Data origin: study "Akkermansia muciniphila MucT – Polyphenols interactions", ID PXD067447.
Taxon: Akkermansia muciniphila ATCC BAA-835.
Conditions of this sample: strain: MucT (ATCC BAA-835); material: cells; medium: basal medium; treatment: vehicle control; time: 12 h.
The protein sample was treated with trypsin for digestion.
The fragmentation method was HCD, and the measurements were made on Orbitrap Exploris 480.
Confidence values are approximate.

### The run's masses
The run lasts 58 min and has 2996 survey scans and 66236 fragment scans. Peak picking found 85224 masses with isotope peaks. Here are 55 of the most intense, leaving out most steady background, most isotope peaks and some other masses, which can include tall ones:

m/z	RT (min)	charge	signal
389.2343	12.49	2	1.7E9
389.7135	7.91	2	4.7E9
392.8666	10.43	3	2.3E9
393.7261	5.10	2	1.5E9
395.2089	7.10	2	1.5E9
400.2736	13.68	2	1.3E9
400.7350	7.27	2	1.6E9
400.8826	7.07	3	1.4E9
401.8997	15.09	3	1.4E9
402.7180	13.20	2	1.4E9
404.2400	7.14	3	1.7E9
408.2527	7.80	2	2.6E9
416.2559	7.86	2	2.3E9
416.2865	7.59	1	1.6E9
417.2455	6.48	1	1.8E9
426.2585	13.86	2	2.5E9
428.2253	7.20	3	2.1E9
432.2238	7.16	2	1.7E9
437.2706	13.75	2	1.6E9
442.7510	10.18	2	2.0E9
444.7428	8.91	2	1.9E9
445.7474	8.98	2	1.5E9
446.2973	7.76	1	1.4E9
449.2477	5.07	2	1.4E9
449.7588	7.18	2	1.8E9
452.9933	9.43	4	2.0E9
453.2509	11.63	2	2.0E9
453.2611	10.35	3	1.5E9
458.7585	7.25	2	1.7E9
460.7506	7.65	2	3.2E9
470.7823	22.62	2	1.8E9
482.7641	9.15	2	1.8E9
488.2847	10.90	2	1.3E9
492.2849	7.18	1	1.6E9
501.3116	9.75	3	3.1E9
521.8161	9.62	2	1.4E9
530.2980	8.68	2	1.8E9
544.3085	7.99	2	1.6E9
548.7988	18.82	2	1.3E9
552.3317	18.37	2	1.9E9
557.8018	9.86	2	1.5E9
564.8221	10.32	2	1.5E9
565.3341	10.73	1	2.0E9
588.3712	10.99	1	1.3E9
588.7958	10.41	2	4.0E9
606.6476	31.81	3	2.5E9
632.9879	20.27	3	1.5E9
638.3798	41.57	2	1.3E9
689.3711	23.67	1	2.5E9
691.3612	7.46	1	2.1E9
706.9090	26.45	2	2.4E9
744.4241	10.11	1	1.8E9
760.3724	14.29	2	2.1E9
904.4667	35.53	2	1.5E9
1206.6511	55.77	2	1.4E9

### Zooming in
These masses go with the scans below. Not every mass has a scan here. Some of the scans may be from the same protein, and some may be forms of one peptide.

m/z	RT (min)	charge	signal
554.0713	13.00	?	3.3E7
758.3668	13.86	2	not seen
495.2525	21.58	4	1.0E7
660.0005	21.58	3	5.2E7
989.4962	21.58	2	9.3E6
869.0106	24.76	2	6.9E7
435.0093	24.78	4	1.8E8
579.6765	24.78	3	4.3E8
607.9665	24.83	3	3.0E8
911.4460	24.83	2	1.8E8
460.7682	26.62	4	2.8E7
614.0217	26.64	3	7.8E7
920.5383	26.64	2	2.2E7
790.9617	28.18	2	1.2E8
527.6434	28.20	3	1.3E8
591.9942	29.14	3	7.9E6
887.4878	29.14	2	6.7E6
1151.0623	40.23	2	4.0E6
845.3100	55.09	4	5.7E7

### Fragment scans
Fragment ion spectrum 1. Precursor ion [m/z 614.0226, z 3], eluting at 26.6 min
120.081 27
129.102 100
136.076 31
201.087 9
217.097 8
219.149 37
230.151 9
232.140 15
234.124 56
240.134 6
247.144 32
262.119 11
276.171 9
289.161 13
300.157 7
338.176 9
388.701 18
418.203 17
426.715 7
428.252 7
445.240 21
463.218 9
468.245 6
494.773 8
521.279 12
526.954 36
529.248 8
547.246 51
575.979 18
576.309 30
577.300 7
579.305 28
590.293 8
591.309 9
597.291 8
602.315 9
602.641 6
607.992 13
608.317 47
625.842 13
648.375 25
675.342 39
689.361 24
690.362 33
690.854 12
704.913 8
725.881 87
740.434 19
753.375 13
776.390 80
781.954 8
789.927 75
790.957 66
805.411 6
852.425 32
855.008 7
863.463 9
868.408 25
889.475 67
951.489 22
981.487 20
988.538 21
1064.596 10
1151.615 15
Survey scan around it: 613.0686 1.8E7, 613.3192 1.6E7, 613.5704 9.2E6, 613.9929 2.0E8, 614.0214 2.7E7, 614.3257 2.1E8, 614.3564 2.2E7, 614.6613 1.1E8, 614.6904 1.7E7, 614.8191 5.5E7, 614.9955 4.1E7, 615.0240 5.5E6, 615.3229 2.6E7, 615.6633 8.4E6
Leading candidate: MKTALPTIGIRPTIDGR (confidence 0.90)
Ions assigned: 232.140: y2 | 648.375: y12 2+ | 704.913: y13 2+ | 740.434: y14 2+ | 781.954: y15-H2O 2+ | 790.957: y15 2+ | 855.008: y16 2+
Probably co-isolated: NFKAEVYVLTKEEGGR, 3+, precursor 613.99. Ions: 262.119: b2 | 289.161: y3 | 418.203: y4 | 547.246: y5 | 590.293: b5 | 675.342: y6 | 689.361: b6 | 776.390: y7 | 852.425: b7 | 889.475: y8 | 951.489: b8 | 988.538: y9

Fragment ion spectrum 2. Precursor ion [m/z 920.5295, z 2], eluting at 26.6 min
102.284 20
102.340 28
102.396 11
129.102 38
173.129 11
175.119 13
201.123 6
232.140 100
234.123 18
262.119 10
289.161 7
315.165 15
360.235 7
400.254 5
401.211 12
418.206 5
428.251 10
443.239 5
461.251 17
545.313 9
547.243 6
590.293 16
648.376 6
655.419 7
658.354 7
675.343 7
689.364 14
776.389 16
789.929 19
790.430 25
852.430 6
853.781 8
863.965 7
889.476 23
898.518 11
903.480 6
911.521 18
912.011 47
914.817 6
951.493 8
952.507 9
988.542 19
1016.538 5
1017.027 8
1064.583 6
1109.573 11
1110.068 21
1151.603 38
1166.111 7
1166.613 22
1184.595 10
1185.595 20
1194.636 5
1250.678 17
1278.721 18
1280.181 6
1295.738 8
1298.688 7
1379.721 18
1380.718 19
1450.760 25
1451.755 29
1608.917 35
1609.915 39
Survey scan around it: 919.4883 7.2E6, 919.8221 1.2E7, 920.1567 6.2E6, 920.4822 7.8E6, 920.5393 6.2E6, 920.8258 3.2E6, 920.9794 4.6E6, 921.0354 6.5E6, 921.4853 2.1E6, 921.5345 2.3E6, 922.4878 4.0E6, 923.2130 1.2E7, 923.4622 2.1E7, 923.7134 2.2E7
Leading candidate: MKTALPTIGIRPTIDGR (confidence 0.90)
Ions assigned: 175.119: y1 | 232.140: y2 | 545.313: b5 | 648.376: y12 2+ | 658.354: y6 | 911.521: precursor-H2O 2+ | 912.011: precursor-NH3 2+ | 1278.721: y12-NH3 | 1295.738: y12 | 1608.917: b15 | 1609.915: b15 isotope
Probably co-isolated: NFKAEVYVLTKEEGGR, 2+, precursor 920.48. Ions: 262.119: b2 | 289.161: y3 | 418.206: y4 | 461.251: b4 | 590.293: b5 | 675.343: y6 | 689.364: b6 | 776.389: y7 | 852.430: b7 | 889.476: y8 | 951.493: b8 | 988.542: y9 | 1064.583: b9 | 1151.603: y10 | 1250.678: y11 | 1379.721: y12 | 1450.760: y13

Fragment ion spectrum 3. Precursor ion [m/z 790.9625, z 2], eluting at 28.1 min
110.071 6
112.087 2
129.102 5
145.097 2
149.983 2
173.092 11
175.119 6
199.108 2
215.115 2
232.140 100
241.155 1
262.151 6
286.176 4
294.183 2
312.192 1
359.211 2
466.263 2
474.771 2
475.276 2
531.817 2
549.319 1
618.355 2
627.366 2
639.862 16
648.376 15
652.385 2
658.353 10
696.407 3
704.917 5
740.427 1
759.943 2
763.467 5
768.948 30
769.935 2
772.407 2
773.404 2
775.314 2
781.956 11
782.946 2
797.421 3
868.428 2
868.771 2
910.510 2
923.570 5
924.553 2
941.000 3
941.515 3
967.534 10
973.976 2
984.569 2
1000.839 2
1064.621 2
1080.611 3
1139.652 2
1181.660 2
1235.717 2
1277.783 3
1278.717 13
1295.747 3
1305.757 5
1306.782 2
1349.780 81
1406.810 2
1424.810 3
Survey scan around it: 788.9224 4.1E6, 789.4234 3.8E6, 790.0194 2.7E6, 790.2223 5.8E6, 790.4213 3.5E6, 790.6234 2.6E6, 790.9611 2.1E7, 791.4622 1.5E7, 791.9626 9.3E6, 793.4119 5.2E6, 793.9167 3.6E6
Against scan 2, this peptide measures about 259.13 Da lighter. Shared peaks include that scan's y1, y2, y6, y12 and y12 2+. Moved by the same mass: that scan's b5 to 286.176 (b3 here), b15 to 1349.780 (b13 here).
Leading candidate: TALPTIGIRPTIDGR (confidence 0.99)
Ions assigned: 112.087: Imm-R-NH3 | 145.097: a2 | 173.092: b2 | 175.119: y1 | 199.108: PT internal | 215.115: y2-NH3 | 232.140: y2 | 286.176: b3 | 294.183: LPT-H2O internal | 312.192: LPT internal | 466.263: b5-H2O | 639.862: y12-NH3 2+ | 648.376: y12 2+ | 658.353: y6 | 696.407: y13-NH3 2+ | 704.917: y13 2+ | 781.956: precursor-H2O 2+ | 797.421: y7-NH3 | 910.510: y8-NH3 | 923.570: b9 | 967.534: y9-NH3 | 1080.611: y10-NH3 | 1181.660: y11-NH3 | 1278.717: y12-NH3 | 1295.747: y12 | 1349.780: b13 | 1406.810: b14

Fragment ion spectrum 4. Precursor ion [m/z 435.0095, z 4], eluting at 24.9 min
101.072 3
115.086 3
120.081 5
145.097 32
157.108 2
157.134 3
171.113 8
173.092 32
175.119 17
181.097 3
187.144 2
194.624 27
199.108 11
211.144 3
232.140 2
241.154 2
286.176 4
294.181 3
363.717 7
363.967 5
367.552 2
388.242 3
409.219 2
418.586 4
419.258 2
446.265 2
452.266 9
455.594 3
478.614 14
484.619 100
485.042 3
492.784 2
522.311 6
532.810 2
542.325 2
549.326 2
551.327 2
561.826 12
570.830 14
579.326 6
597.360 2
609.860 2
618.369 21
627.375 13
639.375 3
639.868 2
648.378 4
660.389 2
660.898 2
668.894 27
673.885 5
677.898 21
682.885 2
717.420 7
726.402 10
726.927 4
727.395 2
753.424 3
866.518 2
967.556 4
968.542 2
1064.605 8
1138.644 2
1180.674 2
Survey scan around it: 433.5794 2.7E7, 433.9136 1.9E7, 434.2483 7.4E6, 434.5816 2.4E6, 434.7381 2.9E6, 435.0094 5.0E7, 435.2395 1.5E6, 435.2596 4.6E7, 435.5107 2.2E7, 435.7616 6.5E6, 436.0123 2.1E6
Against scan 3, the neutral mass is about 156.10 Da heavier. Recurring here: that scan's b2, b3 and y1. Moved by the same mass: that scan's y2 to 388.242 (y3 here).
Leading candidate: TALPTIGIRPTIDGRR (confidence 0.99)
Ions assigned: 145.097: a2 | 157.108: y1-H2O | 171.113: IG internal | 173.092: b2 | 175.119: y1 | 181.097: PT-H2O internal | 194.624: y3 2+ | 199.108: PT internal | 211.144: LP internal | 286.176: b3 | 363.717: y13 4+ | 363.967: y13 4+ isotope | 388.242: y3 | 418.586: y11 3+ | 452.266: y12 3+ | 484.619: y13 3+ | 522.311: y14 3+ | 542.325: y9 2+ | 561.826: y10-H2O 2+ | 570.830: y10 2+ | 597.360: b6 | 618.369: y11-H2O 2+ | 627.375: y11 2+ | 668.894: y12-H2O 2+ | 677.898: y12 2+ | 717.420: y13-H2O 2+

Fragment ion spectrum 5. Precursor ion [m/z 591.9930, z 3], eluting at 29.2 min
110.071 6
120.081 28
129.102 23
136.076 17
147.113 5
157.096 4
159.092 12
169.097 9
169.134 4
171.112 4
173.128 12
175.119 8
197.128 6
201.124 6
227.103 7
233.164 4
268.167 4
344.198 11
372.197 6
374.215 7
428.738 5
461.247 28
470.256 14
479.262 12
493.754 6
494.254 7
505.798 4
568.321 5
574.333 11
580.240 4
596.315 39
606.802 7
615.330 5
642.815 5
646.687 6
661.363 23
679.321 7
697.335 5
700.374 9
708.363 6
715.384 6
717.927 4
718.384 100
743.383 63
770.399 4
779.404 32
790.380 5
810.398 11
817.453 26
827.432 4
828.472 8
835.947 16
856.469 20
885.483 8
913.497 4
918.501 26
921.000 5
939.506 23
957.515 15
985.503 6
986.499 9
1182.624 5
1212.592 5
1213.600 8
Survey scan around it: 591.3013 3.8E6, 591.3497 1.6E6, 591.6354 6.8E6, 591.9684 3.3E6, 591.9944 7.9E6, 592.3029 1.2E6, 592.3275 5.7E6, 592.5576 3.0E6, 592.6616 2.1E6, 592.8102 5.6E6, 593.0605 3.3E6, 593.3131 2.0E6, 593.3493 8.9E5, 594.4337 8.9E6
Leading candidate: NREPVFITVGSLSAQR (confidence 0.99)
Ions assigned: 120.081: Imm-F | 129.102: VG-CO internal | 157.096: VG internal | 169.134: PV-CO internal | 173.128: TV-CO internal | 175.119: y1 | 197.128: PV internal | 201.124: TV internal | 227.103: EP internal | 344.198: PVF internal | 372.197: b6 2+ | 374.215: y3 | 428.738: b7 2+ | 461.247: y4 | 470.256: b8-H2O 2+ | 479.262: b8 2+ | 568.321: a5 | 574.333: y5 | 596.315: b5 | 661.363: y6 | 700.374: y7-H2O | 718.384: y7 | 743.383: b6 | 817.453: y8 | 828.472: a7 | 856.469: b7 | 918.501: y9 | 939.506: b8-H2O | 957.515: b8 | 1182.624: b11-H2O

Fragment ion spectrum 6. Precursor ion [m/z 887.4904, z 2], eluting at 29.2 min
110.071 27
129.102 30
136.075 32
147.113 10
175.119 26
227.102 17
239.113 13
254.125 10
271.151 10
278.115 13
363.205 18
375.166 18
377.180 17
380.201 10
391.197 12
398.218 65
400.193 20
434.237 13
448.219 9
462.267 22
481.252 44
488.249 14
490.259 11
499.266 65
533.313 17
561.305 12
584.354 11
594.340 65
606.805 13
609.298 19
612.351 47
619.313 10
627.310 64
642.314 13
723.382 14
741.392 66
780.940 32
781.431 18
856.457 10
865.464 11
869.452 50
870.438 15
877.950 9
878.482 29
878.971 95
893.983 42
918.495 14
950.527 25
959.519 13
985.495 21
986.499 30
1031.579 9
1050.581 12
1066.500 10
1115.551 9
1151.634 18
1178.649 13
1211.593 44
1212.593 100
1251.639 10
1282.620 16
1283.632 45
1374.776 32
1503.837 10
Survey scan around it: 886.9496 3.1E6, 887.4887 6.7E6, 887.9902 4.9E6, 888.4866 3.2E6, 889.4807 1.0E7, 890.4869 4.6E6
The same neutral mass as scan 5, at another charge and at about the same time. Shared peaks include that scan's b7, y1 and y9.
Leading candidate: NREPVFITVGSLSAQR (confidence 0.90)
Ions assigned: 175.119: y1 | 254.125: b2-NH3 | 271.151: b2 | 400.193: b3 | 856.457: b7 | 878.482: precursor-H2O 2+ | 878.971: precursor-NH3 2+ | 918.495: y9 | 1031.579: y10 | 1178.649: y11 | 1374.776: y13 | 1503.837: y14

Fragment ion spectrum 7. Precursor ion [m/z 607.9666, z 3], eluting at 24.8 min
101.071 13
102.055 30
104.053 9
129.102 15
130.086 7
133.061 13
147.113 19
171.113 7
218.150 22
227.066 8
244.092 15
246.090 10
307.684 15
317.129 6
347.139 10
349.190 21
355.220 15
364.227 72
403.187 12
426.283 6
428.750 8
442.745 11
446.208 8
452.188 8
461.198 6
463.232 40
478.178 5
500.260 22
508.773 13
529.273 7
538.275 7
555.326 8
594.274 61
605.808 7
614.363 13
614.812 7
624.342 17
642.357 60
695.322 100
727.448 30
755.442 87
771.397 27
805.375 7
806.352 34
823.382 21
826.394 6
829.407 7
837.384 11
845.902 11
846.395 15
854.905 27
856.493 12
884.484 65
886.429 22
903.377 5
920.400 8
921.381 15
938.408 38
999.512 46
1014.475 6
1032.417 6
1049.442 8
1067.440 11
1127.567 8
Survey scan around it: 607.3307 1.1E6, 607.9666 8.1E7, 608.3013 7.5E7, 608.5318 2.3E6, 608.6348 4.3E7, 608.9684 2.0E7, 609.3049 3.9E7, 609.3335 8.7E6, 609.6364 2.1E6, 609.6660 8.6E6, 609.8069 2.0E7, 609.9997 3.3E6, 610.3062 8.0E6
Leading candidate: LGVRESLEDQTMNMAK (confidence 0.99)
Ions assigned: 101.071: Imm-Q | 102.055: Imm-E | 104.053: Imm-M | 129.102: y1-H2O | 130.086: y1-NH3 | 147.113: y1 | 171.113: b2 | 218.150: y2 | 244.092: DQ internal | 246.090: MN internal | 317.129: NMA internal | 347.139: TMN internal | 349.190: y3 | 403.187: y7-H2O 2+ | 426.283: b4 | 442.745: b8 2+ | 446.208: y4-NH3 | 461.198: y8-NH3 2+ | 463.232: y4 | 478.178: TMNM internal | 500.260: b9 2+ | 555.326: b5 | 594.274: y5 | 605.808: b11-H2O 2+ | 614.363: a6 | 614.812: b11 2+ | 624.342: b6-H2O | 642.357: b6 | 695.322: y6 | 727.448: a7 | 755.442: b7 | 805.375: y7-H2O | 806.352: y7-NH3 | 823.382: y7 | 826.394: y14 2+ | 845.902: y15-H2O 2+ | 846.395: y15-NH3 2+ | 854.905: y15 2+ | 856.493: a8 | 884.484: b8 | 920.400: y8-H2O | 921.381: y8-NH3 | 938.408: y8 | 999.512: b9 | 1049.442: y9-H2O | 1067.440: y9 | 1127.567: b10

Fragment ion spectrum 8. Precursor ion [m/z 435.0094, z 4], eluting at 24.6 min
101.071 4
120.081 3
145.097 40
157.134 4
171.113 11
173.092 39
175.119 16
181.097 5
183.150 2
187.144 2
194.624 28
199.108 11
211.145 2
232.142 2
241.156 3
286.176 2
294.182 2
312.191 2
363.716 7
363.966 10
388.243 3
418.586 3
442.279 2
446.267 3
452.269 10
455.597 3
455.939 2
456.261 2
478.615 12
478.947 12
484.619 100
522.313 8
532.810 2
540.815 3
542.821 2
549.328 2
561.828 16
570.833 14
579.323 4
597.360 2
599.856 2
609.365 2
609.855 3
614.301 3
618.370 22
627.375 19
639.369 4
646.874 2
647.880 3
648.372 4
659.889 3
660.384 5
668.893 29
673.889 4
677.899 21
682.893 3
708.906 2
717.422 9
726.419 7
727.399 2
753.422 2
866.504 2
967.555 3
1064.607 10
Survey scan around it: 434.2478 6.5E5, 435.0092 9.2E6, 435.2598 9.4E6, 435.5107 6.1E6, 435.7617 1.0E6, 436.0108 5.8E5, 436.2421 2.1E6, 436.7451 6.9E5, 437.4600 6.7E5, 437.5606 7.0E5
The same precursor as scan 4 and at about the same time. Shared peaks include scan 4's y10 2+, y11 2+, y11 3+, y12 2+, y12 3+, y13 3+, y13 4+ and y14 3+.
Leading candidate: TALPTIGIRPTIDGRR (confidence 0.90)
Ions assigned: 145.097: a2 | 171.113: IG internal | 173.092: b2 | 175.119: y1 | 181.097: PT-H2O internal | 183.150: LP-CO internal | 194.624: y3 2+ | 199.108: PT internal | 211.145: LP internal | 286.176: b3 | 294.182: LPT-H2O internal | 312.191: LPT internal | 363.716: y13 4+ | 363.966: y13 4+ isotope | 388.243: y3 | 418.586: y11 3+ | 452.269: y12 3+ | 484.619: y13 3+ | 522.313: y14 3+ | 561.828: y10-H2O 2+ | 570.833: y10 2+ | 597.360: b6 | 609.365: b12-NH3 2+ | 618.370: y11-H2O 2+ | 627.375: y11 2+ | 668.893: y12-H2O 2+ | 677.899: y12 2+ | 717.422: y13-H2O 2+ | 726.419: y13 2+

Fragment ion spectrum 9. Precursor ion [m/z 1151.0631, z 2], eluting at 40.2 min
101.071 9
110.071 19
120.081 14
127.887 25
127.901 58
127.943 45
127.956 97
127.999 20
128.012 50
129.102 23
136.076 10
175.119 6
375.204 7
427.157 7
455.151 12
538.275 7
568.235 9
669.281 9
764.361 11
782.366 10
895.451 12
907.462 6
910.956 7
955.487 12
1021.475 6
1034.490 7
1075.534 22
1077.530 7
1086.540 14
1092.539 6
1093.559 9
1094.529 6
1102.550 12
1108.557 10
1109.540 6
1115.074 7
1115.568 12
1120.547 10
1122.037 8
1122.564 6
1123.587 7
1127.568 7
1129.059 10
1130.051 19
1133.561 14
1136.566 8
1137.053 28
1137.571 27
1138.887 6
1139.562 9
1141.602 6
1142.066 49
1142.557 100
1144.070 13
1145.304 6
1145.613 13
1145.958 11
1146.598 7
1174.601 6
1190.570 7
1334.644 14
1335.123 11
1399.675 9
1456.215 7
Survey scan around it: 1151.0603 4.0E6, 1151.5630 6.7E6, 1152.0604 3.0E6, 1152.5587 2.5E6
Leading candidate: no peptide assigned

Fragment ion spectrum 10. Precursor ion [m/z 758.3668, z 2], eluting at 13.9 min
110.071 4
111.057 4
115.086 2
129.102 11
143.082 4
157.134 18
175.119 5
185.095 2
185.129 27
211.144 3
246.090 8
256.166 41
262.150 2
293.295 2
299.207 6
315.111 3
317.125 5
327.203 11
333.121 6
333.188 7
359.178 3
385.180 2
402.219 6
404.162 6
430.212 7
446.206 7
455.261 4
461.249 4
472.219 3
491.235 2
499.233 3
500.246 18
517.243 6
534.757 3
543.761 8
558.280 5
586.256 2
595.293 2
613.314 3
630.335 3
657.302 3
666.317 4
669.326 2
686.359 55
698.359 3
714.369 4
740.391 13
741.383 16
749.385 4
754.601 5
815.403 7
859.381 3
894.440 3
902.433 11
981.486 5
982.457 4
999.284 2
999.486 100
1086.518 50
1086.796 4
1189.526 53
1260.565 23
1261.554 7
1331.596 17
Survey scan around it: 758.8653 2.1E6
Leading candidate: ALAACSPSEPQQARS (confidence 0.99)
Ions assigned: 115.086: AA-CO internal | 143.082: AA internal | 157.134: a2 | 185.129: b2 | 246.090: AAC internal | 256.166: b3 | 262.150: y2 | 299.207: a4 | 327.203: b4 | 333.121: AACS internal | 333.188: y3 | 359.178: LAAC internal | 402.219: a5 | 430.212: b5 | 461.249: y4 | 499.233: b6-H2O | 500.246: y9 2+ | 517.243: b6 | 534.757: y10-H2O 2+ | 543.761: y10 2+ | 586.256: y11-H2O 2+ | 657.302: y13-H2O 2+ | 669.326: y6-NH3 | 686.359: y6 | 815.403: y7 | 902.433: y8 | 982.457: y9-NH3 | 999.486: y9 | 1086.518: y10 | 1189.526: y11 | 1260.565: y12 | 1331.596: y13

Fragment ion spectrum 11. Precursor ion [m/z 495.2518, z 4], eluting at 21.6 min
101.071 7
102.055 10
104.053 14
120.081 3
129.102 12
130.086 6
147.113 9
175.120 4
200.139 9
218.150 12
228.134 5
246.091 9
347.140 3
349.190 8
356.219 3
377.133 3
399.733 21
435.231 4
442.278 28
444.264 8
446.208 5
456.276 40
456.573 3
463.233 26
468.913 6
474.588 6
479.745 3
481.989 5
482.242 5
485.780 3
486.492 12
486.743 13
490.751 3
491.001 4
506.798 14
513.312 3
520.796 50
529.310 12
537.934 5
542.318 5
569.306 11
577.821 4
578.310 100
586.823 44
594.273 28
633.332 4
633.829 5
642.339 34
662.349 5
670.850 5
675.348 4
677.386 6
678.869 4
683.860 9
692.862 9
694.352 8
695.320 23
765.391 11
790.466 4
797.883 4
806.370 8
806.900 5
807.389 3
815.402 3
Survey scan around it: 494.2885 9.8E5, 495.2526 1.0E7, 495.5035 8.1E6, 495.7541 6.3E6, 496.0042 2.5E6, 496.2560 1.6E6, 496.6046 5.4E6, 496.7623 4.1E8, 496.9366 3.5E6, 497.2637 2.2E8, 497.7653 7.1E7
Relative to scan 7, this peptide measures about 156.10 Da heavier. Shared peaks include scan 7's y1, y2, y3, y4, y5 and y6. Shifted by that mass, divided by the ion's charge: that scan's b8 2+ to 520.796 (b9 2+ here), b9 2+ to 578.310 (b10 2+ here), b11 2+ to 692.862 (b12 2+ here).
Leading candidate: RLGVRESLEDQTMNMAK (confidence 0.99)
Ions assigned: 101.071: Imm-Q | 102.055: Imm-E | 104.053: Imm-M | 129.102: y1-H2O | 130.086: y1-NH3 | 147.113: y1 | 200.139: y2-H2O | 218.150: y2 | 246.091: MN internal | 347.140: TMN internal | 349.190: y3 | 356.219: b6 2+ | 377.133: MNM internal | 399.733: b7 2+ | 446.208: y4-NH3 | 456.276: b8 2+ | 463.233: y4 | 490.751: precursor-H2O 4+ | 491.001: precursor-H2O 4+ isotope | 520.796: b9 2+ | 569.306: b10-H2O 2+ | 578.310: b10 2+ | 594.273: y5 | 633.332: b11-H2O 2+ | 633.829: b11-NH3 2+ | 642.339: b11 2+ | 683.860: b12-H2O 2+ | 692.862: b12 2+ | 695.320: y6 | 815.402: b14 2+

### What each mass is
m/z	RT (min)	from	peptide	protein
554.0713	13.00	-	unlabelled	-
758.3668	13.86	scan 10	ALAACSPSEPQQARS	Glycosyltransferase (B2UQP1)
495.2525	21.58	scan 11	RLGVRESLEDQTMNMAK	fucI
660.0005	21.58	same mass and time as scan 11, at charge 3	RLGVRESLEDQTMNMAK	fucI
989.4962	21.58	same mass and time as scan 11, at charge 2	RLGVRESLEDQTMNMAK	fucI
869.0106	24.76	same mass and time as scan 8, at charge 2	TALPTIGIRPTIDGRR	fucI
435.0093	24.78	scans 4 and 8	TALPTIGIRPTIDGRR	fucI
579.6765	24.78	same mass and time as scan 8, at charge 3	TALPTIGIRPTIDGRR	fucI
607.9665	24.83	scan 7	LGVRESLEDQTMNMAK	fucI
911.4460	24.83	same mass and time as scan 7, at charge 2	LGVRESLEDQTMNMAK	fucI
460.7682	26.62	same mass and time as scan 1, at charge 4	MKTALPTIGIRPTIDGR	fucI
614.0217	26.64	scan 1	MKTALPTIGIRPTIDGR	fucI
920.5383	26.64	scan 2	MKTALPTIGIRPTIDGR	fucI
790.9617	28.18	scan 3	TALPTIGIRPTIDGR	fucI
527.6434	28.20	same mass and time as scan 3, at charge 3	TALPTIGIRPTIDGR	fucI
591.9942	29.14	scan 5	NREPVFITVGSLSAQR	Glycosyltransferase (B2UQP1)
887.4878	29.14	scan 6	NREPVFITVGSLSAQR	Glycosyltransferase (B2UQP1)
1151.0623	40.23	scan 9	unlabelled	-
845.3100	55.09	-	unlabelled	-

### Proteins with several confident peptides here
- Scans 1, 2, 3, 4, 7, 8 and 11: 5 peptides of L-fucose isomerase (fucI, B2UN39). These scans cover residues 1-34 of its 592 residues.
- Scans 5, 6 and 10: 2 peptides of Glycosyltransferase (Amuc_0944, B2UQP1). These scans cover residues 209-224 and 385-399 of its 399 residues.